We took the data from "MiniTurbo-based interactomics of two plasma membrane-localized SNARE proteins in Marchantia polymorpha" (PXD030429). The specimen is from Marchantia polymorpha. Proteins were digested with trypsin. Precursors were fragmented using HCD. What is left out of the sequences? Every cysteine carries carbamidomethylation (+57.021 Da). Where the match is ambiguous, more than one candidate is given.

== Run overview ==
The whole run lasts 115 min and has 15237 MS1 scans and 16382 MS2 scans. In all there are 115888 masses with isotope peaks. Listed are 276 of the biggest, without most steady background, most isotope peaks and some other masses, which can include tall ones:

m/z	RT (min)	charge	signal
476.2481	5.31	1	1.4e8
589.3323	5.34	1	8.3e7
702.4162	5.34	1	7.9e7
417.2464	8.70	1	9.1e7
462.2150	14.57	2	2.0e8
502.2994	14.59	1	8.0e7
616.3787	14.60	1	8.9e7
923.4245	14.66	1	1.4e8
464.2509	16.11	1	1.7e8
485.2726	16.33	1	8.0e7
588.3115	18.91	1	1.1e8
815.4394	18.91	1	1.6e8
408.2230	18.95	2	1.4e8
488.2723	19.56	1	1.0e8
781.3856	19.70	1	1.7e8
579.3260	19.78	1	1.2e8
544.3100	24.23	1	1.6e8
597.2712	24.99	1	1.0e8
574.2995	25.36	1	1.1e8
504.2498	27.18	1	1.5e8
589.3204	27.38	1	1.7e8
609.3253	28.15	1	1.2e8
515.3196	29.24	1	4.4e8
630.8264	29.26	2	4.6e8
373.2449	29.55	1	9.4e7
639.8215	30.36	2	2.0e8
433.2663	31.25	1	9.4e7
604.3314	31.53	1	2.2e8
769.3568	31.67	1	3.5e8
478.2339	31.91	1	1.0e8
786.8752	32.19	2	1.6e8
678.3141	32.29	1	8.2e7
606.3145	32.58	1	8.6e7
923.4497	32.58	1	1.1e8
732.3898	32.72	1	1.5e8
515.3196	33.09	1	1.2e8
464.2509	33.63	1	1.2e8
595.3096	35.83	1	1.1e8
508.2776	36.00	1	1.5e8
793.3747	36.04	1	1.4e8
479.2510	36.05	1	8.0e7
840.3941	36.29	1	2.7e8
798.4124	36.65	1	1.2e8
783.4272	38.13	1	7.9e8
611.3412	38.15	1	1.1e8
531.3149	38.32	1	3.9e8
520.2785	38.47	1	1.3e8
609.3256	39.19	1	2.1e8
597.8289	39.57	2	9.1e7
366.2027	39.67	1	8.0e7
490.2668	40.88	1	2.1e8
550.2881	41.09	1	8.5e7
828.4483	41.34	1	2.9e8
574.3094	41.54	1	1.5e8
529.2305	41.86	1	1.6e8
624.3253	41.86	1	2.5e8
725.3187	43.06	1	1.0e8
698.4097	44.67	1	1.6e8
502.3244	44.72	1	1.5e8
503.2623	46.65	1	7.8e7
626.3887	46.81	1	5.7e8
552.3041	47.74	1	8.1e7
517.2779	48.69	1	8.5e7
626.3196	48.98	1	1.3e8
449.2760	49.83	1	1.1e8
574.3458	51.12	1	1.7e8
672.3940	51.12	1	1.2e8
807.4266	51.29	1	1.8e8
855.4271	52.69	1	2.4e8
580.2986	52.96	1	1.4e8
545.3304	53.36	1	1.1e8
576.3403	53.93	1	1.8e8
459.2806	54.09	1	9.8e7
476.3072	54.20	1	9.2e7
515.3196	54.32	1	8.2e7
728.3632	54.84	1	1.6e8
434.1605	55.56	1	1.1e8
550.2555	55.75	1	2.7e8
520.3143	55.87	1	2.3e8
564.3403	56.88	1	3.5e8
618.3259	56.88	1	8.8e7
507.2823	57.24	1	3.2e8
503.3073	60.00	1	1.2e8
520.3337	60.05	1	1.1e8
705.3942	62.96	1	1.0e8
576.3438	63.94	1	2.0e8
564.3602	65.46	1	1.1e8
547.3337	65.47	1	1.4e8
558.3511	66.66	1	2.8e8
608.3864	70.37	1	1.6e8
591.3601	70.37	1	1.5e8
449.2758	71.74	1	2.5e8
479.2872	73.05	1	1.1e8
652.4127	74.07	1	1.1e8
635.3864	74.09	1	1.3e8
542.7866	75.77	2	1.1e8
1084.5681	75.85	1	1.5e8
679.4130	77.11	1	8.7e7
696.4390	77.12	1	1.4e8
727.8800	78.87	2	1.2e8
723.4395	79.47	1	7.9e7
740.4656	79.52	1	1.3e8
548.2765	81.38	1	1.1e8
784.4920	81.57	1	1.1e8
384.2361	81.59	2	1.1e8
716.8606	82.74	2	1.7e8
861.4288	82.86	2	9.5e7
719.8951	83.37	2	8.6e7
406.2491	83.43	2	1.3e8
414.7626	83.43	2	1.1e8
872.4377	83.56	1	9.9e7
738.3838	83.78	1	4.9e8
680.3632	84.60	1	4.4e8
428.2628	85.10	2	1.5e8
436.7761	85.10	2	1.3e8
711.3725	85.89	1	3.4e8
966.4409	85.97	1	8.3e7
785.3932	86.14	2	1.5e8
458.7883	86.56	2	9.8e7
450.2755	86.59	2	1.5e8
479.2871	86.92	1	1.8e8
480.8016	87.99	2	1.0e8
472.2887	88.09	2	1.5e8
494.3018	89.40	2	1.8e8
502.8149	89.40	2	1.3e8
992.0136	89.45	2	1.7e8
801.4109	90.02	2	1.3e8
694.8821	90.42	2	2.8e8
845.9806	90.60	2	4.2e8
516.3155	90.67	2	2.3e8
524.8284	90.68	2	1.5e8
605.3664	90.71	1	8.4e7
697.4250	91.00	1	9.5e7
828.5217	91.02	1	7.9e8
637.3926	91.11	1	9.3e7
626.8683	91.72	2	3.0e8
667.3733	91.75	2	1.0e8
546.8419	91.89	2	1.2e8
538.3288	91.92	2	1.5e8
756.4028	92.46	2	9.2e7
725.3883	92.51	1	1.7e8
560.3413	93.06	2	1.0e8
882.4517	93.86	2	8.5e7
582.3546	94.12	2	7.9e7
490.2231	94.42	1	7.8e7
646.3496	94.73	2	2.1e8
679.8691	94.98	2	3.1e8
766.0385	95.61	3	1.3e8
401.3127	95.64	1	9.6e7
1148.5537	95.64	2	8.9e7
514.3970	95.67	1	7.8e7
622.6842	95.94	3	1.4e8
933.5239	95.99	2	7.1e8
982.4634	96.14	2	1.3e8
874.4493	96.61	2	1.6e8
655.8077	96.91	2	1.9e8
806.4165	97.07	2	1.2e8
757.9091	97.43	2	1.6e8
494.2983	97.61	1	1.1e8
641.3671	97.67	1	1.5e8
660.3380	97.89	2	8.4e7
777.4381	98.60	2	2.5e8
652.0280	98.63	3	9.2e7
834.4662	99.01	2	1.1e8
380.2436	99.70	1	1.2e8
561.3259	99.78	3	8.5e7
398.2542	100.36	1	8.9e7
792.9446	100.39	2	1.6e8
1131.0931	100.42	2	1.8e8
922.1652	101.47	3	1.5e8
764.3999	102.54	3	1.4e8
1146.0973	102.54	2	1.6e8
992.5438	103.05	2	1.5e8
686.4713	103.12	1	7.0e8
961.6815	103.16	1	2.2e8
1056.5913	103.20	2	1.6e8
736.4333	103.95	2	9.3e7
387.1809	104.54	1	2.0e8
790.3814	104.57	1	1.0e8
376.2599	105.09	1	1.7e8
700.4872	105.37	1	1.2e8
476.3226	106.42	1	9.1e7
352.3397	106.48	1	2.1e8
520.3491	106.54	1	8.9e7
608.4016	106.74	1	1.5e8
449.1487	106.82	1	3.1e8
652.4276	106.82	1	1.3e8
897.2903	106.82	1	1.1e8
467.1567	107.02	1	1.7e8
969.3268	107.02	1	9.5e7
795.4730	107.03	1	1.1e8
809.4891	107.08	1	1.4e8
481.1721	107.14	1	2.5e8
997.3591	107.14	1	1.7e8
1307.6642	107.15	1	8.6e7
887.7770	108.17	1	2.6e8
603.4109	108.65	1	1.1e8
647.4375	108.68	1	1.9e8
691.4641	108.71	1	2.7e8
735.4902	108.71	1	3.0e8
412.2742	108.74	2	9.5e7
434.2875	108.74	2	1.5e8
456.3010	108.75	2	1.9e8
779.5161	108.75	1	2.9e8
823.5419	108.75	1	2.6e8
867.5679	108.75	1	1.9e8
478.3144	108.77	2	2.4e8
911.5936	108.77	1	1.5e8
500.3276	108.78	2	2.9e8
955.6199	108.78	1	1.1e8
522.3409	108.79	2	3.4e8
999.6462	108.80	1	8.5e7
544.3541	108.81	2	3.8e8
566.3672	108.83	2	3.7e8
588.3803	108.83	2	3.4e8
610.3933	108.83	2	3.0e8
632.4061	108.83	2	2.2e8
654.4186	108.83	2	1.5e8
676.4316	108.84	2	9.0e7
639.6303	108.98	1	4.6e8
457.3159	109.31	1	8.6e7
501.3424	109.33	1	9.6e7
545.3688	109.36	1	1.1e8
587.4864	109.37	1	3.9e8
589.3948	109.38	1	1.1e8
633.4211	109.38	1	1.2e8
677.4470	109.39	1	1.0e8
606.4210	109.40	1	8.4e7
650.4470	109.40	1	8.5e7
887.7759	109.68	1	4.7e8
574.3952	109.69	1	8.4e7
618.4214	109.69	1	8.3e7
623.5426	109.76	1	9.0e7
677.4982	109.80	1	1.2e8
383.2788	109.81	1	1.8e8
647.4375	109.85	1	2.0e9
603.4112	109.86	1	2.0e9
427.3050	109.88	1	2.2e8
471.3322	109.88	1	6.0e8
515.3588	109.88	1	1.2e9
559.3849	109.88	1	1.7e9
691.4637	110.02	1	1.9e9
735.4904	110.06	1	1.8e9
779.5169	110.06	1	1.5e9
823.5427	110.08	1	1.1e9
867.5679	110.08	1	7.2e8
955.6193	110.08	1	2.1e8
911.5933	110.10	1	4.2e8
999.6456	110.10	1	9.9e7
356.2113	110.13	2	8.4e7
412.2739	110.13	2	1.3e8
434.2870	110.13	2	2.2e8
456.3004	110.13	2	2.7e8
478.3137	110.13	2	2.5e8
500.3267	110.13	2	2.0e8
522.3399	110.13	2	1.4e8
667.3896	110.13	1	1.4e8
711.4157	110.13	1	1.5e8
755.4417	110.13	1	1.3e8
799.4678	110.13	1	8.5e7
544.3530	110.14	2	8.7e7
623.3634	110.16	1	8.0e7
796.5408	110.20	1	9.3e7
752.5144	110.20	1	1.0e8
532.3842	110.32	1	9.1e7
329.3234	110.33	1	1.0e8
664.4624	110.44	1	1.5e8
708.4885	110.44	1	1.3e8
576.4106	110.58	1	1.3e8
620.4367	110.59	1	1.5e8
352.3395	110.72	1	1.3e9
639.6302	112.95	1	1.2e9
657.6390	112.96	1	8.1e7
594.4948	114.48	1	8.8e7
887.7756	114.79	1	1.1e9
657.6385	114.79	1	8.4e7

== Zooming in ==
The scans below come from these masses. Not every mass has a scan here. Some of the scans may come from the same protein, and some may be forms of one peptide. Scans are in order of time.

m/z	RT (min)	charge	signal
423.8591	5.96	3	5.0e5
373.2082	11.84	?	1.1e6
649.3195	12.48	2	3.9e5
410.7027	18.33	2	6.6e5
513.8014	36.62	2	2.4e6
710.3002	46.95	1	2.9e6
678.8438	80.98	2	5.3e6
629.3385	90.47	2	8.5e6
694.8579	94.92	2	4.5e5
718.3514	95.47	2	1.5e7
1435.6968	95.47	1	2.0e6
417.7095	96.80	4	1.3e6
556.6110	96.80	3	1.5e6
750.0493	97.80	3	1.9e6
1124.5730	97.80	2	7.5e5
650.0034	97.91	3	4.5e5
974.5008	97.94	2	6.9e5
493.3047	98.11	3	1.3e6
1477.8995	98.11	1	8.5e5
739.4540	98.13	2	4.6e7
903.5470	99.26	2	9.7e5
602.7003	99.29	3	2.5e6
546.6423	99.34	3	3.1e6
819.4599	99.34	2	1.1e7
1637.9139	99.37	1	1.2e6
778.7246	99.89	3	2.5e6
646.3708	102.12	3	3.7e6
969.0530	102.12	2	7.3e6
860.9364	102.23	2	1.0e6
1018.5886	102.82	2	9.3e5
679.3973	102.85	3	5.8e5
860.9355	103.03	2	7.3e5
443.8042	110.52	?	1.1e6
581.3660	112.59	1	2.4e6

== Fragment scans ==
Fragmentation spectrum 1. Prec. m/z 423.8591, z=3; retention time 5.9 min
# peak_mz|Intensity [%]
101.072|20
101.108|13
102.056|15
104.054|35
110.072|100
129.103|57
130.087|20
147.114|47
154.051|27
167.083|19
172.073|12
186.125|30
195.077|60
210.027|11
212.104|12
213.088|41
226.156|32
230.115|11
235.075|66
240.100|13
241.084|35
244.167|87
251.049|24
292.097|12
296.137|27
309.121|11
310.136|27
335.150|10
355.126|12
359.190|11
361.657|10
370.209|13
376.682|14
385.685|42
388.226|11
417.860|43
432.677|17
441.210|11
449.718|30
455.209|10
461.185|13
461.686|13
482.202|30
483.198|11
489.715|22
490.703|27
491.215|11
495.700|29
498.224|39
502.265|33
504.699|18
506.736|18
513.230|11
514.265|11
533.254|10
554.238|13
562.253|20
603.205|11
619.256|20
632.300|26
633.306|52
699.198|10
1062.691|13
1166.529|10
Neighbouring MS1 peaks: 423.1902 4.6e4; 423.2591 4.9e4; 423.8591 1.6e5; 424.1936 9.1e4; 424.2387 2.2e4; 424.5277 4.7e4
Proposed sequence: QENGAHMNGSPK
Probability correct: 99%
Close rivals: -
Protein: Anamorsin homolog (Mp_5g14280, A0AAF6BI97)
Peak labels: 147.114 -> y1 +K, 244.167 -> y2 +P, 388.226 -> y4 +GS, 502.265 -> y5 +N, 633.306 -> y6 +M, 385.685 -> y7^2+ +H, 449.718 -> y9^2+ +GA, 506.736 -> y10^2+ +N, 129.103 -> y1-H2O, 130.087 -> y1-NH3, 226.156 -> y2-H2O, 370.209 -> y4-H2O, 376.682 -> y7-H2O^2+, 441.210 -> y9-NH3^2+, 498.224 -> y10-NH3^2+, 562.253 -> y11-H2O^2+, 240.100 -> b2-H2O, 241.084 -> b2-NH3, 355.126 -> b3-NH3, 482.202 -> b5-H2O, 619.256 -> b6-H2O, 310.136 -> b6-H2O^2+, 432.677 -> b8-H2O^2+, 461.185 -> b9-H2O^2+, 461.686 -> b9-NH3^2+, 504.699 -> b10-H2O^2+, 101.072 -> a1, 230.115 -> a2, 417.860 -> precursor-H2O^3+, 172.073 -> int NG, 101.108 -> imm. K, 102.056 -> imm. E, 104.054 -> imm. M, 110.072 -> imm. H

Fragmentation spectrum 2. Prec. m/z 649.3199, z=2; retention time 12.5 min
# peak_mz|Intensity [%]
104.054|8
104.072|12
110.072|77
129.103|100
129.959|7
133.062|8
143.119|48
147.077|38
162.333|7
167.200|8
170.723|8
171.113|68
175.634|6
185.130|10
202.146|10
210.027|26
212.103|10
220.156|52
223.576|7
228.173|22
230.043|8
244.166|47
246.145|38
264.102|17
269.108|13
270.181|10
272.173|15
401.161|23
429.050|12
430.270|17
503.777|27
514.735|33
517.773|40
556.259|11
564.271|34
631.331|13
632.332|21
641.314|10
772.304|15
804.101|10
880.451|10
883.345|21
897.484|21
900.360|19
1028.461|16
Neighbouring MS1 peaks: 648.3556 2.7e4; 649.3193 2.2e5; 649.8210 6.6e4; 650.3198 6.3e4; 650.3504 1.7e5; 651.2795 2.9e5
Proposed sequence: AVVKQENGAHMN
Probability correct: 99%
Close rivals: -
Protein: Anamorsin homolog (Mp_5g14280, A0AAF6BI97)
Peak labels: 133.062 -> y1 +N, 264.102 -> y2 +M, 401.161 -> y3 +H, 772.304 -> y7, 900.360 -> y8 +Q, 1028.461 -> y9 +K, 514.735 -> y9^2+, 564.271 -> y10^2+ +V, 171.113 -> b2 +AV, 270.181 -> b3 +V, 897.484 -> b9, 517.773 -> b10^2+ +H, 883.345 -> y8-NH3, 880.451 -> b9-NH3, 143.119 -> a2, 228.173 -> int VK, 269.108 -> int HM, 104.054 -> imm. M, 110.072 -> imm. H

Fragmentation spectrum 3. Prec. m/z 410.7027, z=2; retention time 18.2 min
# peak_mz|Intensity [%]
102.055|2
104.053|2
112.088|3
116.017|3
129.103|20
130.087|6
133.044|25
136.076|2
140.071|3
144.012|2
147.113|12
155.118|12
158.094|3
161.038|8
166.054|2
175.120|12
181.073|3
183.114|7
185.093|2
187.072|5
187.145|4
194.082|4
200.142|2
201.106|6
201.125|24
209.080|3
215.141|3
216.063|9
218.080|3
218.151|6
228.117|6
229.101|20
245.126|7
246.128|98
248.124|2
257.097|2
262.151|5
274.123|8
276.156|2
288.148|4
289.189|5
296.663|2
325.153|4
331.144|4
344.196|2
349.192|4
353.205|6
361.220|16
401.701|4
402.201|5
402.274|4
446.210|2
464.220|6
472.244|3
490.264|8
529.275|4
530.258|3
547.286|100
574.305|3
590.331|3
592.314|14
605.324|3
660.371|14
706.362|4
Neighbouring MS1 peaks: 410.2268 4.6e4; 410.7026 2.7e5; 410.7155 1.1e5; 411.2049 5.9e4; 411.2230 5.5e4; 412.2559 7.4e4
Proposed sequence: CLGEVSR
Probability correct: 99%
Close rivals: -
Protein: Anamorsin homolog (Mp_5g14280, A0AAF6BI97)
Peak labels: 175.120 -> y1 +R, 262.151 -> y2 +S, 361.220 -> y3 +V, 490.264 -> y4 +E, 547.286 -> y5 +G, 660.371 -> y6 +L, 274.123 -> b2 +CL, 331.144 -> b3 +G, 158.094 -> y1-NH3, 245.126 -> y2-NH3, 344.196 -> y3-NH3, 529.275 -> y5-H2O, 530.258 -> y5-NH3, 133.044 -> a1, 246.128 -> a2, 401.701 -> precursor-H2O^2+, 187.072 -> int GE, 102.055 -> imm. E, 112.088 -> imm. R-NH3

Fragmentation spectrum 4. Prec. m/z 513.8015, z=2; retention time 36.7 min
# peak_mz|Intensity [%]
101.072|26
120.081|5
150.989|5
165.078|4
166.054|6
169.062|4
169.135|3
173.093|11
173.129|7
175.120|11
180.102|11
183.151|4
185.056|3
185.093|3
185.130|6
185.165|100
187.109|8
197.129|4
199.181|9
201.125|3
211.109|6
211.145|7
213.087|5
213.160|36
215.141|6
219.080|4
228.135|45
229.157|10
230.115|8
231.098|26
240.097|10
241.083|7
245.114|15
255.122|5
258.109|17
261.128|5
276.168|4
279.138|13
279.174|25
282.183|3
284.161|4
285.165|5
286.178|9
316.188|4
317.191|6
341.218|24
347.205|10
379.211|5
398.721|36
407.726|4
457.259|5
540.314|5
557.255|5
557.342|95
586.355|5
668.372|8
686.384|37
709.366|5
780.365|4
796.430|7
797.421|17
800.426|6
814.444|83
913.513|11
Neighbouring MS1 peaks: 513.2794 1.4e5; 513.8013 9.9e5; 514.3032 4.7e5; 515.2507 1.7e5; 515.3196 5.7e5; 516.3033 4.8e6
Proposed sequence: IVQEPLATR
Probability correct: 99%
Close rivals: -
Protein: Anamorsin homolog (Mp_5g14280, A0AAF6BI97)
Peak labels: 175.120 -> y1 +R, 276.168 -> y2 +T, 347.205 -> y3 +A, 557.342 -> y5 +PL, 279.174 -> y5^2+, 686.384 -> y6 +E, 814.444 -> y7 +Q, 407.726 -> y7^2+, 913.513 -> y8 +V, 457.259 -> y8^2+, 213.160 -> b2 +IV, 341.218 -> b3 +Q, 540.314 -> y5-NH3, 668.372 -> y6-H2O, 796.430 -> y7-H2O, 797.421 -> y7-NH3, 398.721 -> y7-H2O^2+, 185.165 -> a2, 173.093 -> int AT, 183.151 -> int PL-CO, 185.130 -> int LA, 211.145 -> int PL, 228.135 -> int VQ, 230.115 -> int QE-CO, 240.097 -> int QE-H2O, 258.109 -> int QE, 282.183 -> int PLA, 286.178 -> int LAT, 101.072 -> imm. Q

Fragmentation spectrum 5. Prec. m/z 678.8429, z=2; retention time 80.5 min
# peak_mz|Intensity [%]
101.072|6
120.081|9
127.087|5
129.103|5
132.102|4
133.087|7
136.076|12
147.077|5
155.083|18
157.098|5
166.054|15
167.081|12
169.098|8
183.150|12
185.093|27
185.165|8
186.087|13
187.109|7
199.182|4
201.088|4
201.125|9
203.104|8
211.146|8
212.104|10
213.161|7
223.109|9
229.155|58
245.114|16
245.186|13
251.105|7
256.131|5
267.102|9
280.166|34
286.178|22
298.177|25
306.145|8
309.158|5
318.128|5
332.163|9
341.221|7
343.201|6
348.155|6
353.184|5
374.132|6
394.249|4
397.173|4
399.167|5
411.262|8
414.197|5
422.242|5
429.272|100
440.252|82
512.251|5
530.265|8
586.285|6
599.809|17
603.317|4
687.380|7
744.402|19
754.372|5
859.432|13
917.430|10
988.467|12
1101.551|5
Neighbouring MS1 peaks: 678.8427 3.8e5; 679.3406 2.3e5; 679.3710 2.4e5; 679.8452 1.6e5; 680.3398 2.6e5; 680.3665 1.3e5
Proposed sequence: TGPLEDGPSIQSR
Probability correct: 90%
Close rivals: -
Protein: Uncharacterized protein (AXG93_3218s1090, A0A176WH35)
Peak labels: 687.380 -> y6, 744.402 -> y7 +G, 859.432 -> y8 +D, 988.467 -> y9 +E, 1101.551 -> y10 +L, 599.809 -> y11^2+ +P, 256.131 -> b3 +TGP, 101.072 -> imm. Q

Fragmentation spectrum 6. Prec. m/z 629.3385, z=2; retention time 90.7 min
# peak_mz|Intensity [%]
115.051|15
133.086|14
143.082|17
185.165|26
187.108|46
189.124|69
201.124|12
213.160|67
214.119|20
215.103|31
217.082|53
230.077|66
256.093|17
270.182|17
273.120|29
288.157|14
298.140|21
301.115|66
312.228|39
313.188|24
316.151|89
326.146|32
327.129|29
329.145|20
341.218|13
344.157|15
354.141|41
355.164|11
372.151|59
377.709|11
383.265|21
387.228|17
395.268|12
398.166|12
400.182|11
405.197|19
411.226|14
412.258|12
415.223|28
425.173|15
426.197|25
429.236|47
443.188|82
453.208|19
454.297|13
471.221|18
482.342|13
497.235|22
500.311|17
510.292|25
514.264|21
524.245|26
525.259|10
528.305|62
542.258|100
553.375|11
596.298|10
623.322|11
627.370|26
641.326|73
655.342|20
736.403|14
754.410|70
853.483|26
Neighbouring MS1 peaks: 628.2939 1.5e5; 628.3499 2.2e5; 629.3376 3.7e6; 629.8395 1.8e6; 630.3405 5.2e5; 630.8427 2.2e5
Proposed sequence: GGDAAAVVLVTDVA
Probability correct: 99%
Close rivals: -
Protein: Anamorsin homolog (Mp_5g14280, A0AAF6BI97)
Peak labels: 189.124 -> y2 +VA, 405.197 -> y4 +TD, 115.051 -> b2 +GG, 230.077 -> b3 +D, 301.115 -> b4 +A, 372.151 -> b5 +A, 443.188 -> b6 +A, 542.258 -> b7 +V, 641.326 -> b8 +V, 754.410 -> b9 +L, 853.483 -> b10 +V, 354.141 -> b5-H2O, 524.245 -> b7-H2O, 736.403 -> b9-H2O, 273.120 -> a4, 344.157 -> a5, 514.264 -> a7, 214.119 -> int AAA, 270.182 -> int AVV, 298.140 -> int VTD-H2O, 312.228 -> int VVL, 313.188 -> int AAAV, 316.151 -> int VTD, 329.145 -> int DAAA, 341.218 -> int AAVV, 383.265 -> int AVVL, 429.236 -> int LVTD

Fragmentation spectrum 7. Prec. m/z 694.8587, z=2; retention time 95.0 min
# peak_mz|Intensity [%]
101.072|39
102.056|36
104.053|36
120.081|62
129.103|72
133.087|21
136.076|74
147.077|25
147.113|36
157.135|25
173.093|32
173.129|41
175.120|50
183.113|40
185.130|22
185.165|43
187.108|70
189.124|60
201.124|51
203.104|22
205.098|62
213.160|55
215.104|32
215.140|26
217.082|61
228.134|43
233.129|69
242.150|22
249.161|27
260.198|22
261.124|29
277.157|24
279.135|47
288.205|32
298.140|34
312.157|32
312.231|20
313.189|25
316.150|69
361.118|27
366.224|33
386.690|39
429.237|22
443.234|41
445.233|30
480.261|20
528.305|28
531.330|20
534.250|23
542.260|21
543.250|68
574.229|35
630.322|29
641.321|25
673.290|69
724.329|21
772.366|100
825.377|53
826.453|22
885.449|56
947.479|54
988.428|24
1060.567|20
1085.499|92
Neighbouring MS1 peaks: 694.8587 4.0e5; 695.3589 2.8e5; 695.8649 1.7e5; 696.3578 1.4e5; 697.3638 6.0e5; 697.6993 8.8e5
Relative to scan 6, this peptide measures about 131.04 Da heavier. The peaks in common include that scan's y2. Moved by the same mass: scan 6's b3 to 361.118 (b4 here), b6 to 574.229 (b7 here), b7 to 673.290 (b8 here), b8 to 772.366 (b9 here), b9 to 885.449 (b10 here).
Proposed sequence: MGGDAAAVVLVTDVA
Probability correct: 90%
Close rivals: -
Protein: Anamorsin homolog (Mp_5g14280, A0AAF6BI97)
Peak labels: 189.124 -> y2 +VA, 361.118 -> b4, 574.229 -> b7 +AAA, 673.290 -> b8 +V, 772.366 -> b9 +V, 885.449 -> b10 +L, 104.053 -> imm. M

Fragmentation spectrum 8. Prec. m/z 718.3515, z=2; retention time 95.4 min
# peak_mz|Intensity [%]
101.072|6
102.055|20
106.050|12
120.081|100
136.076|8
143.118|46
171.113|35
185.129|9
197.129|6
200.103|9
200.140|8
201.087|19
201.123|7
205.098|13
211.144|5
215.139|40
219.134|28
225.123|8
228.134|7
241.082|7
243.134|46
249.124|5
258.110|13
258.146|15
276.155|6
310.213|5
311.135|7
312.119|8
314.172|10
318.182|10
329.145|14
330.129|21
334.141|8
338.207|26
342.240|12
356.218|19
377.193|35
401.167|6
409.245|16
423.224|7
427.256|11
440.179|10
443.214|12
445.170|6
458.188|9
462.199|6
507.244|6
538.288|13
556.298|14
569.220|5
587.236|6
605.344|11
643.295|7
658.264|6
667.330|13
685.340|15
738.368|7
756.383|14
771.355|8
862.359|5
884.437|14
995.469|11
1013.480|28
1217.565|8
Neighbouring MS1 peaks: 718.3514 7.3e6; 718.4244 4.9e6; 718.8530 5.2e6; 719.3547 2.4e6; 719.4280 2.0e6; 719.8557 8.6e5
Proposed sequence: ELLAEEAQEFGLS
Probability correct: 99%
Close rivals: -
Protein: Anamorsin homolog (Mp_5g14280, A0AAF6BI97)
Peak labels: 106.050 -> y1 +S, 219.134 -> y2 +L, 276.155 -> y3 +G, 423.224 -> y4 +F, 243.134 -> b2 +EL, 356.218 -> b3 +L, 427.256 -> b4 +A, 556.298 -> b5 +E, 685.340 -> b6 +E, 756.383 -> b7 +A, 884.437 -> b8 +Q, 1013.480 -> b9 +E, 1217.565 -> b11 +FG, 201.123 -> y2-H2O, 258.146 -> y3-H2O, 225.123 -> b2-H2O, 338.207 -> b3-H2O, 409.245 -> b4-H2O, 538.288 -> b5-H2O, 667.330 -> b6-H2O, 738.368 -> b7-H2O, 995.469 -> b9-H2O, 102.055 -> a1, 215.139 -> a2, 143.118 -> int GL-CO, 171.113 -> int GL, 185.129 -> int LA, 200.103 -> int AQ, 201.087 -> int AE, 205.098 -> int FG, 258.110 -> int QE, 311.135 -> int EAQ-H2O, 312.119 -> int AEE-H2O, 314.172 -> int LAE, 318.182 -> int FGL, 329.145 -> int EAQ, 330.129 -> int AEE, 334.141 -> int EFG, 401.167 -> int AEEA, 443.214 -> int LAEE, 458.188 -> int EEAQ, 462.199 -> int QEFG, 101.072 -> imm. Q, 120.081 -> imm. F

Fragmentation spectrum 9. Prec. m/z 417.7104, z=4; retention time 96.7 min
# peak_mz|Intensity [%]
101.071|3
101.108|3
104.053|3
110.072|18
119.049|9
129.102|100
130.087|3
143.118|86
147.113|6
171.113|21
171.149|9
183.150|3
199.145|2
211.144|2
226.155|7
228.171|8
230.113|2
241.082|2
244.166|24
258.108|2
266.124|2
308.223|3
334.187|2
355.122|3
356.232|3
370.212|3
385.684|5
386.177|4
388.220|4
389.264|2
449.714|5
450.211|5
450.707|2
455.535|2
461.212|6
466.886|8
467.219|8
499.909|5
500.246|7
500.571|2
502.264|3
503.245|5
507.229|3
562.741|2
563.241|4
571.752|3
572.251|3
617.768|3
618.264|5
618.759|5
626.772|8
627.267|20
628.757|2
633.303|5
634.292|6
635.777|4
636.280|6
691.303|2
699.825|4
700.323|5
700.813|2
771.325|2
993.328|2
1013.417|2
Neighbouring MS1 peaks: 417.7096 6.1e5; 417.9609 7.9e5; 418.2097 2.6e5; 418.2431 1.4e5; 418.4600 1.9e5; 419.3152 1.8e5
Compared with scan 1, the neutral mass is about 398.26 Da heavier. Recurring here: scan 1's y1, y2, y4, y5, y6, y7^2+ and y9^2+.
Proposed sequence: AVVKQEN[Deamidated]GAHMNGSPK
Probability correct: 65%
Close rivals: AVVKQENGAHMN[Deamidated]GSPK (prob. 30%)
Protein: Anamorsin homolog (Mp_5g14280, A0AAF6BI97)
Peak labels, taking the likeliest candidate: 147.113 -> y1 +K, 244.166 -> y2 +P, 388.220 -> y4 +GS, 502.264 -> y5 +N, 633.303 -> y6 +M, 385.684 -> y7^2+ +H, 449.714 -> y9^2+ +GA, 507.229 -> y10^2+ +N[Deamidated], 571.752 -> y11^2+ +E, 635.777 -> y12^2+ +Q, 699.825 -> y13^2+ +K, 466.886 -> y13^3+, 499.909 -> y14^3+ +V, 171.113 -> b2 +AV, 129.102 -> y1-H2O, 130.087 -> y1-NH3, 226.155 -> y2-H2O, 370.212 -> y4-H2O, 562.741 -> y11-H2O^2+, 563.241 -> y11-NH3^2+, 626.772 -> y12-H2O^2+, 627.267 -> y12-NH3^2+, 143.118 -> a2, 171.149 -> int VV-CO, 199.145 -> int VV, 228.171 -> int VK, 230.113 -> int QE-CO, 258.108 -> int QE, 266.124 -> int GAH, 356.232 -> int VKQ, 101.071 -> imm. Q, 101.108 -> imm. K, 104.053 -> imm. M, 110.072 -> imm. H, 467.219 -> y13^3+ isotope, 500.246 -> y14^3+ isotope, 572.251 -> y11^2+ isotope, 636.280 -> y12^2+ isotope, 700.323 -> y13^2+ isotope

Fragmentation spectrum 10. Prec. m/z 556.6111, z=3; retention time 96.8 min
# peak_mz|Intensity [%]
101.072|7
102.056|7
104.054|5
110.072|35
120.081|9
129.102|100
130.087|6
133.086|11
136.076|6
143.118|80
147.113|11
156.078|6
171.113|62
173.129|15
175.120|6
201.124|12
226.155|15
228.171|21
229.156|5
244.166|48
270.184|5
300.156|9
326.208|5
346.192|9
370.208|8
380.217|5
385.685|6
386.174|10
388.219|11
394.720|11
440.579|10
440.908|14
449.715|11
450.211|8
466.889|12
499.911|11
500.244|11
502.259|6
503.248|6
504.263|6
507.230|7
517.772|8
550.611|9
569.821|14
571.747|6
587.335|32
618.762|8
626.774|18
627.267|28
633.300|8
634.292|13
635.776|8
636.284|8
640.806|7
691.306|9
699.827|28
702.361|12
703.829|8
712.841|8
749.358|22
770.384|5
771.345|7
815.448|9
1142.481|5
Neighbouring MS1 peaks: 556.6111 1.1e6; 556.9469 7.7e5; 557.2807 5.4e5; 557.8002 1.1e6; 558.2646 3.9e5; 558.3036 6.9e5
Relative to scan 2, this peptide measures about 370.19 Da heavier. Recurring here: scan 2's b2, b3 and b10^2+. Shifted by that mass, divided by the ion's charge: scan 2's y1 to 503.248 (y5 here), y2 to 634.292 (y6 here), y3 to 771.345 (y7 here), y7 to 1142.481 (y11 here), y9^2+ to 699.827 (y13^2+ here).
Proposed sequence: AVVKQENGAHMN[Deamidated]GSPK
Probability correct: 98%
Close rivals: -
Protein: Anamorsin homolog (Mp_5g14280, A0AAF6BI97)
Peak labels: 147.113 -> y1 +K, 244.166 -> y2 +P, 388.219 -> y4 +GS, 503.248 -> y5 +N[Deamidated], 634.292 -> y6 +M, 771.345 -> y7 +H, 386.174 -> y7^2+, 450.211 -> y9^2+ +GA, 507.230 -> y10^2+ +N, 1142.481 -> y11 +E, 571.747 -> y11^2+, 635.776 -> y12^2+ +Q, 699.827 -> y13^2+ +K, 466.889 -> y13^3+, 749.358 -> y14^2+ +V, 499.911 -> y14^3+, 171.113 -> b2 +AV, 270.184 -> b3 +V, 517.772 -> b10^2+, 640.806 -> b12^2+ +MN[Deamidated], 712.841 -> b14^2+ +GS, 129.102 -> y1-H2O, 130.087 -> y1-NH3, 226.155 -> y2-H2O, 370.208 -> y4-H2O, 626.774 -> y12-H2O^2+, 627.267 -> y12-NH3^2+, 691.306 -> y13-NH3^2+, 703.829 -> b14-H2O^2+, 143.118 -> a2, 550.611 -> precursor-H2O^3+, 228.171 -> int VK, 500.244 -> int KQEN, 101.072 -> imm. Q, 102.056 -> imm. E, 104.054 -> imm. M, 110.072 -> imm. H, 636.284 -> y12^2+ isotope

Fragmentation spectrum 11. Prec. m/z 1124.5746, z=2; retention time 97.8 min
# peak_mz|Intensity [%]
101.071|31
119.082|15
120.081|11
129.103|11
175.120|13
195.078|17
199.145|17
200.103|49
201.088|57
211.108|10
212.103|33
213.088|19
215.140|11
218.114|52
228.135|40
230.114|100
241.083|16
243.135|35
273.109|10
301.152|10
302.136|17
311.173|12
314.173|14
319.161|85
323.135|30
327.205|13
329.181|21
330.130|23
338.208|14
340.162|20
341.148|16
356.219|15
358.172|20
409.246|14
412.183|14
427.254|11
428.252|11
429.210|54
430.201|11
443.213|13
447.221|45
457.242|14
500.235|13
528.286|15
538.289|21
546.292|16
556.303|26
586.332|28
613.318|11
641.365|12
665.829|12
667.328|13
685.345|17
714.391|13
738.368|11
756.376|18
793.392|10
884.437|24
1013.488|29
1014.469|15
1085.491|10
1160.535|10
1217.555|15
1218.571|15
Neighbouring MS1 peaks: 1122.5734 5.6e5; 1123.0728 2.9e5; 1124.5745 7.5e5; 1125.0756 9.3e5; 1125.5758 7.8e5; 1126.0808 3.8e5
Relative to scan 8, the neutral mass is about 812.45 Da heavier. Shared peaks include that scan's b3, b4, b5, b6, b7, b8, b9 and b11.
Proposed sequence: ELLAEEAQEFGLSSVVVQTQA
Probability correct: 99%
Close rivals: -
Protein: Anamorsin homolog (Mp_5g14280, A0AAF6BI97)
Peak labels: 218.114 -> y2 +QA, 319.161 -> y3 +T, 447.221 -> y4 +Q, 546.292 -> y5 +V, 243.135 -> b2 +EL, 356.219 -> b3 +L, 427.254 -> b4 +A, 556.303 -> b5 +E, 685.345 -> b6 +E, 756.376 -> b7 +A, 884.437 -> b8 +Q, 1013.488 -> b9 +E, 1160.535 -> b10 +F, 1217.555 -> b11 +G, 200.103 -> y2-H2O, 201.088 -> y2-NH3, 301.152 -> y3-H2O, 302.136 -> y3-NH3, 429.210 -> y4-H2O, 430.201 -> y4-NH3, 528.286 -> y5-H2O, 338.208 -> b3-H2O, 409.246 -> b4-H2O, 538.289 -> b5-H2O, 667.328 -> b6-H2O, 738.368 -> b7-H2O, 215.140 -> a2, 199.145 -> int VV, 212.103 -> int QT-H2O, 228.135 -> int VQ, 230.114 -> int QT, 311.173 -> int VQT-H2O, 314.173 -> int LAE, 327.205 -> int VVQ, 329.181 -> int VQT, 330.130 -> int AEE, 340.162 -> int QTQ-H2O, 358.172 -> int QTQ, 428.252 -> int VVQT, 443.213 -> int LAEE, 457.242 -> int VQTQ, 101.071 -> imm. Q, 120.081 -> imm. F

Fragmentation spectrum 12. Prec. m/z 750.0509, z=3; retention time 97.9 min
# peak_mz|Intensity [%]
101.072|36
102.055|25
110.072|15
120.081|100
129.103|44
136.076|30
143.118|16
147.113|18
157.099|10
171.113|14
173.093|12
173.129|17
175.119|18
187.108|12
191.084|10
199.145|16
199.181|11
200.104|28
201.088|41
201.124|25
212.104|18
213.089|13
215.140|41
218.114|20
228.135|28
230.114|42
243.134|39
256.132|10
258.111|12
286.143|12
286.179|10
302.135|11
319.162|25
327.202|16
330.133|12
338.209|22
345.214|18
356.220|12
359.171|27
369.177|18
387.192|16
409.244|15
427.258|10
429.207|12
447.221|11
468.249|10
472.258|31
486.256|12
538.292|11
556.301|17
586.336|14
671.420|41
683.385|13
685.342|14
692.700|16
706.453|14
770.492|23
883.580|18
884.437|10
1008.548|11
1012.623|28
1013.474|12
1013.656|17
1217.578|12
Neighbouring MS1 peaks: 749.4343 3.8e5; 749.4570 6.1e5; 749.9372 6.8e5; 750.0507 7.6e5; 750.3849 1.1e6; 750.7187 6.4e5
The same neutral mass as scan 11, in a different charge state and at about the same time. The peaks in common include scan 11's b5, b6, b8, b9, b11, y2, y3 and y4.
Proposed sequence: ELLAEEAQEFGLSSVVVQTQA
Probability correct: 99%
Close rivals: -
Protein: Anamorsin homolog (Mp_5g14280, A0AAF6BI97)
Peak labels: 218.114 -> y2 +QA, 319.162 -> y3 +T, 447.221 -> y4 +Q, 243.134 -> b2 +EL, 356.220 -> b3 +L, 427.258 -> b4 +A, 556.301 -> b5 +E, 685.342 -> b6 +E, 884.437 -> b8 +AQ, 1013.474 -> b9 +E, 1217.578 -> b11 +FG, 200.104 -> y2-H2O, 201.088 -> y2-NH3, 302.135 -> y3-NH3, 429.207 -> y4-H2O, 338.209 -> b3-H2O, 409.244 -> b4-H2O, 538.292 -> b5-H2O, 102.055 -> a1, 215.140 -> a2, 286.179 -> int SVV, 327.202 -> int VVQ, 330.133 -> int AEE, 101.072 -> imm. Q, 120.081 -> imm. F

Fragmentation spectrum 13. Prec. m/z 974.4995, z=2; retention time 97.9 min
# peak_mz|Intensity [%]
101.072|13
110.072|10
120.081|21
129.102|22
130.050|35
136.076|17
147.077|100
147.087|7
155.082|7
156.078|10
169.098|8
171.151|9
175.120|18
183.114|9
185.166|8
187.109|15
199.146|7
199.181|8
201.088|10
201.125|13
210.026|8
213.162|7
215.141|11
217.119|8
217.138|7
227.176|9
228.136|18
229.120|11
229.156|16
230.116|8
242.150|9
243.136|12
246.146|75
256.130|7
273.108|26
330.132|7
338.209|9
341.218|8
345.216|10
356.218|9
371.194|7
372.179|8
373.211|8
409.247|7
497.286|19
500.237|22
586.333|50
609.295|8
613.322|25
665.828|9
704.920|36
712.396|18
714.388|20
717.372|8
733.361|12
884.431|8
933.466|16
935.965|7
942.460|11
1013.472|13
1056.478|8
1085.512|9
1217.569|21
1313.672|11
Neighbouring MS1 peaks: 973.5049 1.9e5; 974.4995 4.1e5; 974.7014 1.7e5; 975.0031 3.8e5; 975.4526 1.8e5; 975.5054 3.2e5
Against scan 12, the neutral mass is about 300.15 Da lighter. Shared peaks include that scan's b2, b3, b8, b9 and b11. Shifted by that mass: scan 12's y4 to 147.077 (y1 here).
Proposed sequence: ELLAEEAQEFGLSSVVVQ
Probability correct: 90%
Close rivals: -
Protein: Anamorsin homolog (Mp_5g14280, A0AAF6BI97)
Peak labels: 147.077 -> y1 +Q, 246.146 -> y2 +V, 345.216 -> y3 +V, 243.136 -> b2 +EL, 356.218 -> b3 +L, 884.431 -> b8, 1013.472 -> b9 +E, 1217.569 -> b11 +FG, 130.050 -> y1-NH3, 228.136 -> y2-H2O, 229.120 -> y2-NH3, 338.209 -> b3-H2O, 409.247 -> b4-H2O, 215.141 -> a2, 330.132 -> int AEE, 373.211 -> int SSVV, 101.072 -> imm. Q, 120.081 -> imm. F

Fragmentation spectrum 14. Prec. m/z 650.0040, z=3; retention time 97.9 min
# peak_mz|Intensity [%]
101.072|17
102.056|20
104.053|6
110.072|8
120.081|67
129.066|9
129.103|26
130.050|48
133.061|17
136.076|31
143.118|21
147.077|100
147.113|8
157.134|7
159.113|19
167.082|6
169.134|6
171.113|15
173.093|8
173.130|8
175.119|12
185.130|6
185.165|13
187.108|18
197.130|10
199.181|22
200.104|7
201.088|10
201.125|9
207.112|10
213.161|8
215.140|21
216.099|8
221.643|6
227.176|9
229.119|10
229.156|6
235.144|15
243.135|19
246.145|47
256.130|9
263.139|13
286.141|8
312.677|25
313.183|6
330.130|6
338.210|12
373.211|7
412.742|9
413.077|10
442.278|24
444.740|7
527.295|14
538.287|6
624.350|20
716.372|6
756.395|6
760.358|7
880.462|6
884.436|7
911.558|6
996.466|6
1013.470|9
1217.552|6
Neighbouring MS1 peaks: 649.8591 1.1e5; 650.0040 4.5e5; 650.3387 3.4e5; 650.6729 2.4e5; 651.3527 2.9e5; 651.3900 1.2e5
The same neutral mass as scan 13, in a different charge state and at about the same time. Shared peaks include scan 13's b2, b8, b9, y1 and y2.
Proposed sequence: ELLAEEAQEFGLSSVVVQ
Probability correct: 90%
Close rivals: -
Protein: Anamorsin homolog (Mp_5g14280, A0AAF6BI97)
Peak labels: 147.077 -> y1 +Q, 246.145 -> y2 +V, 243.135 -> b2 +EL, 884.436 -> b8, 1013.470 -> b9 +E, 129.066 -> y1-H2O, 130.050 -> y1-NH3, 229.119 -> y2-NH3, 338.210 -> b3-H2O, 538.287 -> b5-H2O, 102.056 -> a1, 215.140 -> a2, 330.130 -> int AEE, 373.211 -> int SSVV, 101.072 -> imm. Q, 120.081 -> imm. F

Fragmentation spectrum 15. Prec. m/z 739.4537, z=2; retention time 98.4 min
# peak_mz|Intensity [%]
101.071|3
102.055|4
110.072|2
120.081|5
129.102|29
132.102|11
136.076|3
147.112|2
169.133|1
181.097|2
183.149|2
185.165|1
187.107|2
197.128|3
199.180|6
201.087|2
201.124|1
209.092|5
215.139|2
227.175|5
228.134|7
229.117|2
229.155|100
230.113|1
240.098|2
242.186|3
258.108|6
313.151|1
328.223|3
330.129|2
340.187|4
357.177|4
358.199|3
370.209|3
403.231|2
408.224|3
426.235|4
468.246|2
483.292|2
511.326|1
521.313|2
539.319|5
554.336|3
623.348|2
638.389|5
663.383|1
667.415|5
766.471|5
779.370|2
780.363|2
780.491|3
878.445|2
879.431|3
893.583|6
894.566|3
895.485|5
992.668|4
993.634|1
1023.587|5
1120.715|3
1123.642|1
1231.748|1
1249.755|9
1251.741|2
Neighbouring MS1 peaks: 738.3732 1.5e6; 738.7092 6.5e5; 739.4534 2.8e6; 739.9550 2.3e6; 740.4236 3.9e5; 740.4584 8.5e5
Proposed sequence: ILKPGGTLIVQEPL
Probability correct: 99%
Close rivals: -
Protein: Anamorsin homolog (Mp_5g14280, A0AAF6BI97)
Peak labels: 132.102 -> y1 +L, 229.155 -> y2 +P, 358.199 -> y3 +E, 1123.642 -> y11, 1251.741 -> y12 +K, 227.175 -> b2 +IL, 667.415 -> b7, 780.491 -> b8 +L, 893.583 -> b9 +I, 1120.715 -> b11 +VQ, 1249.755 -> b12 +E, 340.187 -> y3-H2O, 468.246 -> y4-H2O, 1231.748 -> b12-H2O, 199.180 -> a2, 197.128 -> int TL-H2O, 215.139 -> int TL, 228.134 -> int VQ, 230.113 -> int QE-CO, 240.098 -> int QE-H2O, 242.186 -> int LK, 258.108 -> int QE, 313.151 -> int PGGT, 328.223 -> int TLI, 357.177 -> int VQE, 426.235 -> int PGGTL, 539.319 -> int PGGTLI, 101.071 -> imm. Q, 102.055 -> imm. E

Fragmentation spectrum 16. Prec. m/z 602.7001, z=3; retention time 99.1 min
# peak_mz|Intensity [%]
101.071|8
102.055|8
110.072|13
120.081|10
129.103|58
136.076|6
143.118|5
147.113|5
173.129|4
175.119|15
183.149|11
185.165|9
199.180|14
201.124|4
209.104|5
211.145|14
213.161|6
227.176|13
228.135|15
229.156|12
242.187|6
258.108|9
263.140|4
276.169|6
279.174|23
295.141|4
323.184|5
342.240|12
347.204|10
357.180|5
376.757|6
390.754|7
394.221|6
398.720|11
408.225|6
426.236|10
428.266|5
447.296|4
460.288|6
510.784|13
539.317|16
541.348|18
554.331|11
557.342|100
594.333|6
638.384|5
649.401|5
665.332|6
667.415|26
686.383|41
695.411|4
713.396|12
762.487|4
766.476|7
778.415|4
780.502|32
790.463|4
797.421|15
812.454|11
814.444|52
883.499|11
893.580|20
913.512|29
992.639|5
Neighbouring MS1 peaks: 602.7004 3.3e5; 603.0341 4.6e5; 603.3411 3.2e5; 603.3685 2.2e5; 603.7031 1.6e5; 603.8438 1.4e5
Against scan 15, this peptide measures about 328.19 Da heavier. Recurring here: that scan's b2, b7, b8 and b9. Shifted by that mass: that scan's y1 to 460.288 (y4 here), y2 to 557.342 (y5 here), y3 to 686.383 (y6 here).
Proposed sequence: ILKPGGTLIVQEPLATR
Probability correct: 99%
Close rivals: -
Protein: Anamorsin homolog (Mp_5g14280, A0AAF6BI97)
Peak labels: 175.119 -> y1 +R, 276.169 -> y2 +T, 347.204 -> y3 +A, 460.288 -> y4 +L, 557.342 -> y5 +P, 279.174 -> y5^2+, 686.383 -> y6 +E, 814.444 -> y7 +Q, 913.512 -> y8 +V, 790.463 -> y15^2+, 227.176 -> b2 +IL, 667.415 -> b7, 780.502 -> b8 +L, 390.754 -> b8^2+, 893.580 -> b9 +I, 447.296 -> b9^2+, 797.421 -> y7-NH3, 398.720 -> y7-H2O^2+, 649.401 -> b7-H2O, 762.487 -> b8-H2O, 199.180 -> a2, 183.149 -> int PL-CO, 185.165 -> int IV-CO, 211.145 -> int PL, 213.161 -> int IV, 228.135 -> int VQ, 242.187 -> int LK, 258.108 -> int QE, 357.180 -> int VQE, 426.236 -> int PGGTL, 539.317 -> int PGGTLI, 101.071 -> imm. Q, 102.055 -> imm. E

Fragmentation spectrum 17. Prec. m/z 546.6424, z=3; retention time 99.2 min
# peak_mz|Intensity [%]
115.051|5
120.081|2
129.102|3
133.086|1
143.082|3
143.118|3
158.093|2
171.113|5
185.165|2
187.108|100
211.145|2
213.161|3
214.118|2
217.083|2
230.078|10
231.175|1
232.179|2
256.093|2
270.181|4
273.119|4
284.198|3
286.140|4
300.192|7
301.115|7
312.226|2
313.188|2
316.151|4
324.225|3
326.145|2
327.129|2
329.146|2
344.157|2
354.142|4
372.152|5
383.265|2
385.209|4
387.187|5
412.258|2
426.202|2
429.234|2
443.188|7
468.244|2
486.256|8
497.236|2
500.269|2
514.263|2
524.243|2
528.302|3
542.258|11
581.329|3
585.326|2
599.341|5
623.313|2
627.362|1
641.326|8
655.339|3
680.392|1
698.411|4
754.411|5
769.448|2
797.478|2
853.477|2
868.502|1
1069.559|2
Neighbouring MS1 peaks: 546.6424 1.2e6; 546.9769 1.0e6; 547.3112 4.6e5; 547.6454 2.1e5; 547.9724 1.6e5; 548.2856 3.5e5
Compared with scan 6, the neutral mass is about 380.24 Da heavier. The peaks in common include that scan's b3, b4, b5, b6, b7, b8, b9 and b10.
Proposed sequence: GGDAAAVVLVTDVAVLPA
Probability correct: 99%
Close rivals: -
Protein: Anamorsin homolog (Mp_5g14280, A0AAF6BI97)
Peak labels: 187.108 -> y2 +PA, 300.192 -> y3 +L, 115.051 -> b2 +GG, 230.078 -> b3 +D, 301.115 -> b4 +A, 372.152 -> b5 +A, 443.188 -> b6 +A, 542.258 -> b7 +V, 641.326 -> b8 +V, 754.411 -> b9 +L, 853.477 -> b10 +V, 1069.559 -> b12 +TD, 354.142 -> b5-H2O, 524.243 -> b7-H2O, 623.313 -> b8-H2O, 273.119 -> a4, 344.157 -> a5, 514.263 -> a7, 143.082 -> int AA, 143.118 -> int AV-CO, 171.113 -> int AV, 185.165 -> int VL-CO, 211.145 -> int LP, 213.161 -> int VL, 214.118 -> int AAA, 217.083 -> int TD, 270.181 -> int AVV, 284.198 -> int AVL, 286.140 -> int DVA, 312.226 -> int VVL, 313.188 -> int AAAV, 316.151 -> int VTD, 329.146 -> int DAAA, 383.265 -> int AVVL, 385.209 -> int DVAV, 387.187 -> int TDVA, 429.234 -> int LVTD

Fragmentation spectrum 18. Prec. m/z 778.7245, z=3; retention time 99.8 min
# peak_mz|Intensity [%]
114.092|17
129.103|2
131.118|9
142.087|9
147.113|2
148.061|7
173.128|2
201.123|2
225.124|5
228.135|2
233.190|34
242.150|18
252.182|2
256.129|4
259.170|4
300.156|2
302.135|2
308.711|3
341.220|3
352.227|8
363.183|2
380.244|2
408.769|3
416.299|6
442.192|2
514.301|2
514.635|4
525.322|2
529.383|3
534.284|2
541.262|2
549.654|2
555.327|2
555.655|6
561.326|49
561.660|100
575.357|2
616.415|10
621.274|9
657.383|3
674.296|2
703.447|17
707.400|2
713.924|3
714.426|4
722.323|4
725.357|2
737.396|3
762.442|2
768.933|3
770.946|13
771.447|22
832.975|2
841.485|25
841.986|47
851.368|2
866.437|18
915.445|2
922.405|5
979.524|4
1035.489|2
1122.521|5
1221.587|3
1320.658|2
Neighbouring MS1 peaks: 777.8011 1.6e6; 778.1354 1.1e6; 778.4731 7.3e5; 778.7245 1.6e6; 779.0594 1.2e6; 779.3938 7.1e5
Proposed sequence: LQVDSASVDVVVSLAETPGHHSS
Probability correct: 90%
Close rivals: -
Protein: Anamorsin homolog (Mp_5g14280, A0AAF6BI97)
Peak labels: 621.274 -> y6, 722.323 -> y7 +T, 851.368 -> y8 +E, 922.405 -> y9 +A, 1035.489 -> y10 +L, 1122.521 -> y11 +S, 1221.587 -> y12 +V, 1320.658 -> y13 +V, 242.150 -> b2 +LQ, 341.220 -> b3 +V, 915.445 -> b9, 302.135 -> y6-H2O^2+, 225.124 -> b2-NH3

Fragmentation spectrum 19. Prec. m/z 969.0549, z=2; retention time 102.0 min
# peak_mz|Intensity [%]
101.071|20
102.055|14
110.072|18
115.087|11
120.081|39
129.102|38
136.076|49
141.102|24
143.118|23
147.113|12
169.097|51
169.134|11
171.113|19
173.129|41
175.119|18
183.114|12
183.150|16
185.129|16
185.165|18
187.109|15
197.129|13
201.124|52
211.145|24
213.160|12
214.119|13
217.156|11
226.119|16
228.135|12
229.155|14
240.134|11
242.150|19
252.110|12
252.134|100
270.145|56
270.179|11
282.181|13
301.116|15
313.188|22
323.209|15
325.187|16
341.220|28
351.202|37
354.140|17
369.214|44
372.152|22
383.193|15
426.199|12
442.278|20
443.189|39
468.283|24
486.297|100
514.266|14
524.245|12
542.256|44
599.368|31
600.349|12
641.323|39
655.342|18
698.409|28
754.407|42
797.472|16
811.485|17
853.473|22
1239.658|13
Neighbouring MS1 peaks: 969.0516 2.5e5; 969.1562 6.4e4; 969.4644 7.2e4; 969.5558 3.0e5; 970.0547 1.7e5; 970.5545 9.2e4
Against scan 17, the neutral mass is about 299.19 Da heavier. The peaks in common include scan 17's b4, b5, b6, b7, b8, b9 and b10. Shifted by that mass: scan 17's y2 to 486.297 (y5 here), y3 to 599.368 (y6 here).
Proposed sequence: GGDAAAVVLVTDVAVLPATVV
Probability correct: 99%
Close rivals: -
Protein: Anamorsin homolog (Mp_5g14280, A0AAF6BI97)
Peak labels: 217.156 -> y2 +VV, 486.297 -> y5 +PAT, 599.368 -> y6 +L, 301.116 -> b4, 372.152 -> b5 +A, 443.189 -> b6 +A, 542.256 -> b7 +V, 641.323 -> b8 +V, 754.407 -> b9 +L, 853.473 -> b10 +V, 1239.658 -> b14, 468.283 -> y5-H2O, 354.140 -> b5-H2O, 524.245 -> b7-H2O, 514.266 -> a7, 214.119 -> int AAA, 242.150 -> int AAV, 252.134 -> int PAT-H2O, 270.145 -> int PAT, 270.179 -> int AVV, 282.181 -> int LPA, 313.188 -> int AAAV, 341.220 -> int AAVV, 369.214 -> int PATV

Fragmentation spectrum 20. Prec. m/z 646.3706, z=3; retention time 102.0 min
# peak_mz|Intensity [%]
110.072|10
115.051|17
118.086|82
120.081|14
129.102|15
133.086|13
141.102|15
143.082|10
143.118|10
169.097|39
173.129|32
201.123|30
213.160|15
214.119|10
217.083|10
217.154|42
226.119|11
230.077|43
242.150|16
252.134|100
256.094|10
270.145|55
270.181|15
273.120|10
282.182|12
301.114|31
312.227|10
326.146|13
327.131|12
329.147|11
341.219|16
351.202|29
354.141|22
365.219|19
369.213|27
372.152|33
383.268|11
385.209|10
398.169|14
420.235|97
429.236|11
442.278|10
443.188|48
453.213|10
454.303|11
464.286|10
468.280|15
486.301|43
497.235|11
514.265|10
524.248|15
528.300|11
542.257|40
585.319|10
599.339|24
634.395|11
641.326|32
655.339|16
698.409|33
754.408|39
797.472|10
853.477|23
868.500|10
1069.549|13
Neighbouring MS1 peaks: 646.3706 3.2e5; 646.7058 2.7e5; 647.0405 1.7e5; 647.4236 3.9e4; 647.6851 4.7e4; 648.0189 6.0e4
The same neutral mass as scan 19, in a different charge state and at about the same time. Shared peaks include that scan's b4, b5, b6, b7, b8, b9, b10 and y2.
Proposed sequence: GGDAAAVVLVTDVAVLPATVV
Probability correct: 99%
Close rivals: -
Protein: Anamorsin homolog (Mp_5g14280, A0AAF6BI97)
Peak labels: 118.086 -> y1 +V, 217.154 -> y2 +V, 115.051 -> b2 +GG, 230.077 -> b3 +D, 301.114 -> b4 +A, 372.152 -> b5 +A, 443.188 -> b6 +A, 542.257 -> b7 +V, 641.326 -> b8 +V, 754.408 -> b9 +L, 853.477 -> b10 +V, 1069.549 -> b12 +TD, 468.280 -> y5-H2O, 354.141 -> b5-H2O, 524.248 -> b7-H2O, 273.120 -> a4, 514.265 -> a7, 214.119 -> int AAA, 242.150 -> int AAV, 252.134 -> int PAT-H2O, 270.145 -> int PAT, 270.181 -> int AVV, 282.182 -> int LPA, 312.227 -> int VVL, 329.147 -> int DAAA, 341.219 -> int AAVV, 369.213 -> int PATV, 383.268 -> int AVVL, 385.209 -> int DVAV, 429.236 -> int LVTD

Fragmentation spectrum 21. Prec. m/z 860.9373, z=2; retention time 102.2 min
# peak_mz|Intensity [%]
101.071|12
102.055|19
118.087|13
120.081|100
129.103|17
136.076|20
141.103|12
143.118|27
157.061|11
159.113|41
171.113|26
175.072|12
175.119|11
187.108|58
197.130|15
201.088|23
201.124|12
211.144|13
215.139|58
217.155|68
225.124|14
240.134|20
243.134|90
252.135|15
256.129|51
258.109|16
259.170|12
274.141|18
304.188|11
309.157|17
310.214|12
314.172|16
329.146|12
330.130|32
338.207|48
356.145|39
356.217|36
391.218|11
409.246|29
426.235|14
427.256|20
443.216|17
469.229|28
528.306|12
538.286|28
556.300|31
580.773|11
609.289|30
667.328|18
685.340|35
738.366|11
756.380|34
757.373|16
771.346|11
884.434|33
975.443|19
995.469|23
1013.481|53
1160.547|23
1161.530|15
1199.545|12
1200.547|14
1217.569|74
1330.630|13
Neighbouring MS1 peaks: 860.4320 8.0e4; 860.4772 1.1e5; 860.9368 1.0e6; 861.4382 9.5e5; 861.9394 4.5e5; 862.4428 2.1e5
Compared with scan 13, the neutral mass is about 227.12 Da lighter. The peaks in common include scan 13's b2, b3, b8, b9 and b11. Moved by the same mass: scan 13's y3 to 118.087 (y1 here).
Proposed sequence: ELLAEEAQEFGLSSVV
Probability correct: 99%
Close rivals: -
Protein: Anamorsin homolog (Mp_5g14280, A0AAF6BI97)
Peak labels: 118.087 -> y1 +V, 217.155 -> y2 +V, 304.188 -> y3 +S, 391.218 -> y4 +S, 243.134 -> b2 +EL, 356.217 -> b3 +L, 427.256 -> b4 +A, 556.300 -> b5 +E, 685.340 -> b6 +E, 756.380 -> b7 +A, 884.434 -> b8 +Q, 1013.481 -> b9 +E, 1160.547 -> b10 +F, 1217.569 -> b11 +G, 225.124 -> b2-H2O, 338.207 -> b3-H2O, 409.246 -> b4-H2O, 538.286 -> b5-H2O, 667.328 -> b6-H2O, 738.366 -> b7-H2O, 995.469 -> b9-H2O, 1199.545 -> b11-H2O, 1200.547 -> b11-NH3, 102.055 -> a1, 215.139 -> a2, 528.306 -> a5, 143.118 -> int GL-CO, 157.061 -> int SS-H2O, 159.113 -> int SV-CO, 171.113 -> int GL, 175.072 -> int SS, 187.108 -> int SV, 201.088 -> int AE, 201.124 -> int LS, 256.129 -> int SSV-H2O, 258.109 -> int QE, 274.141 -> int SSV, 314.172 -> int LAE, 329.146 -> int EAQ, 330.130 -> int AEE, 443.216 -> int LAEE, 101.071 -> imm. Q, 120.081 -> imm. F

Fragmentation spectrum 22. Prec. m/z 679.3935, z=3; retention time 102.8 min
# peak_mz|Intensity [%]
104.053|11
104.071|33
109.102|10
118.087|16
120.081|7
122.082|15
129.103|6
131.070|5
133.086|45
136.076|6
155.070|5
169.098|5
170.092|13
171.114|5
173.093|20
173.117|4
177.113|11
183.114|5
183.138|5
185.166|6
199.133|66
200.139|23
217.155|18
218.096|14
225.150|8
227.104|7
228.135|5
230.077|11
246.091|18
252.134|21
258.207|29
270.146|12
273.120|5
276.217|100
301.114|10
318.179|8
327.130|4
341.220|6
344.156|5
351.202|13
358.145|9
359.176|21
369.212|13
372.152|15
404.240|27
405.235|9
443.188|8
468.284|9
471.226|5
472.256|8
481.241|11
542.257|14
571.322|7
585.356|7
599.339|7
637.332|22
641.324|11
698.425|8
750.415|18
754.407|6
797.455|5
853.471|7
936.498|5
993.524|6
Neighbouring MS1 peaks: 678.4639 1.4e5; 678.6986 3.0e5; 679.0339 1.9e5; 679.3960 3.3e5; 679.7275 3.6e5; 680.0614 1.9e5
Relative to scan 19, this peptide measures about 99.06 Da heavier. The peaks in common include scan 19's b4, b5, b6, b7, b8, b9, b10 and y2. Shifted by that mass: that scan's y5 to 585.356 (y6 here).
Proposed sequence: GGDAAAVVLVTDVAVLPATVVV
Probability correct: 90%
Close rivals: -
Protein: Anamorsin homolog (Mp_5g14280, A0AAF6BI97)
Peak labels: 118.087 -> y1 +V, 217.155 -> y2 +V, 585.356 -> y6, 230.077 -> b3 +GGD, 301.114 -> b4 +A, 372.152 -> b5 +A, 443.188 -> b6 +A, 542.257 -> b7 +V, 641.324 -> b8 +V, 754.407 -> b9 +L, 853.471 -> b10 +V, 273.120 -> a4, 344.156 -> a5

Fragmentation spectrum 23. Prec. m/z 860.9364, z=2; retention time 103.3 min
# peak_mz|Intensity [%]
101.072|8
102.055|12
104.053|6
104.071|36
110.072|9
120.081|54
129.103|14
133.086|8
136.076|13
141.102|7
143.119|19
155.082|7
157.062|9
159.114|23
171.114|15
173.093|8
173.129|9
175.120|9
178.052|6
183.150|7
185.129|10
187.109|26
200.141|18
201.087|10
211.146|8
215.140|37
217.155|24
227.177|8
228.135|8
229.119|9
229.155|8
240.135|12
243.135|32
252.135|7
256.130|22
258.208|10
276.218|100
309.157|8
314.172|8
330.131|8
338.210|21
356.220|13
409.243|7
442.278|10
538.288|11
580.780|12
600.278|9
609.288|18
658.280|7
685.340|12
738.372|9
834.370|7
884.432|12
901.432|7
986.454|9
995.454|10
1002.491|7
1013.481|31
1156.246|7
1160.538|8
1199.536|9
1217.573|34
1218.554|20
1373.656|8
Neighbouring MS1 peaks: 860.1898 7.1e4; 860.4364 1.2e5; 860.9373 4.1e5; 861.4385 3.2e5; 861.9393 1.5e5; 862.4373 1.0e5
Same precursor as scan 21. Recurring here: scan 21's b2, b3, b6, b8, b9, b10, b11 and y2.
Proposed sequence: ELLAEEAQEFGLSSVV
Probability correct: 99%
Close rivals: -
Protein: Anamorsin homolog (Mp_5g14280, A0AAF6BI97)
Peak labels: 217.155 -> y2 +VV, 243.135 -> b2 +EL, 356.220 -> b3 +L, 685.340 -> b6 +AEE, 884.432 -> b8 +AQ, 1013.481 -> b9 +E, 1160.538 -> b10 +F, 1217.573 -> b11 +G, 338.210 -> b3-H2O, 409.243 -> b4-H2O, 538.288 -> b5-H2O, 738.372 -> b7-H2O, 995.454 -> b9-H2O, 102.055 -> a1, 215.140 -> a2, 314.172 -> int LAE, 330.131 -> int AEE, 101.072 -> imm. Q, 120.081 -> imm. F

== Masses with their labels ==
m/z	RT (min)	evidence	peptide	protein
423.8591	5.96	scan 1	QENGAHMNGSPK	Anamorsin homolog (A0AAF6BI97)
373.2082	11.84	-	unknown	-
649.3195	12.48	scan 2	AVVKQENGAHMN	Anamorsin homolog (A0AAF6BI97)
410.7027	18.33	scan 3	CLGEVSR	Anamorsin homolog (A0AAF6BI97)
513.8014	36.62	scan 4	IVQEPLATR	Anamorsin homolog (A0AAF6BI97)
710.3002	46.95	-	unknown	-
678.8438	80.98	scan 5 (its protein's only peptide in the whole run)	TGPLEDGPSIQSR	Uncharacterized protein (A0A176WH35) (rests on one peptide)
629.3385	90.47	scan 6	GGDAAAVVLVTDVA	Anamorsin homolog (A0AAF6BI97)
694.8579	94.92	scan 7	MGGDAAAVVLVTDVA	Anamorsin homolog (A0AAF6BI97)
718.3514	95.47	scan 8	ELLAEEAQEFGLS	Anamorsin homolog (A0AAF6BI97)
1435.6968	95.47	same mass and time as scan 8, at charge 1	ELLAEEAQEFGLS	Anamorsin homolog (A0AAF6BI97)
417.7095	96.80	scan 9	AVVKQEN[Deamidated]GAHMNGSPK (site uncertain)	Anamorsin homolog (A0AAF6BI97)
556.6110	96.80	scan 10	AVVKQENGAHMN[Deamidated]GSPK	Anamorsin homolog (A0AAF6BI97)
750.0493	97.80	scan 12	ELLAEEAQEFGLSSVVVQTQA	Anamorsin homolog (A0AAF6BI97)
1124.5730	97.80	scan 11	ELLAEEAQEFGLSSVVVQTQA	Anamorsin homolog (A0AAF6BI97)
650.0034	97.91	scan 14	ELLAEEAQEFGLSSVVVQ	Anamorsin homolog (A0AAF6BI97)
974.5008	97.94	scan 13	ELLAEEAQEFGLSSVVVQ	Anamorsin homolog (A0AAF6BI97)
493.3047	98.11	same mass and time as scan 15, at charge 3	ILKPGGTLIVQEPL	Anamorsin homolog (A0AAF6BI97)
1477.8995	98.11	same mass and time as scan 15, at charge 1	ILKPGGTLIVQEPL	Anamorsin homolog (A0AAF6BI97)
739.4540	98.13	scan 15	ILKPGGTLIVQEPL	Anamorsin homolog (A0AAF6BI97)
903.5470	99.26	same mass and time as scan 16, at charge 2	ILKPGGTLIVQEPLATR	Anamorsin homolog (A0AAF6BI97)
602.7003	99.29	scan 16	ILKPGGTLIVQEPLATR	Anamorsin homolog (A0AAF6BI97)
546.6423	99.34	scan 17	GGDAAAVVLVTDVAVLPA	Anamorsin homolog (A0AAF6BI97)
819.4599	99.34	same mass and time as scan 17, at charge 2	GGDAAAVVLVTDVAVLPA	Anamorsin homolog (A0AAF6BI97)
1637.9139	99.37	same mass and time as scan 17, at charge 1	GGDAAAVVLVTDVAVLPA	Anamorsin homolog (A0AAF6BI97)
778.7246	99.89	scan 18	LQVDSASVDVVVSLAETPGHHSS	Anamorsin homolog (A0AAF6BI97)
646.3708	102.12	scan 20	GGDAAAVVLVTDVAVLPATVV	Anamorsin homolog (A0AAF6BI97)
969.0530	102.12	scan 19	GGDAAAVVLVTDVAVLPATVV	Anamorsin homolog (A0AAF6BI97)
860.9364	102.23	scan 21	ELLAEEAQEFGLSSVV	Anamorsin homolog (A0AAF6BI97)
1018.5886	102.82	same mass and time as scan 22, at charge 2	GGDAAAVVLVTDVAVLPATVVV	Anamorsin homolog (A0AAF6BI97)
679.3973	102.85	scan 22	GGDAAAVVLVTDVAVLPATVVV	Anamorsin homolog (A0AAF6BI97)
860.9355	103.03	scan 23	ELLAEEAQEFGLSSVV	Anamorsin homolog (A0AAF6BI97)
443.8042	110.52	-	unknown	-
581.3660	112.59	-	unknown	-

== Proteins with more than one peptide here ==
- Scans 1, 2, 3, 4, 6, 7, 8, 9, 10, 11, 12, 13, 14, 15, 16, 17, 18, 19, 20, 21, 22 and 23: 17 peptides of Anamorsin homolog (Mp_5g14280, A0AAF6BI97). These scans cover residues 1-23, 52-74, 76-120 and 180-195 of its 336 residues.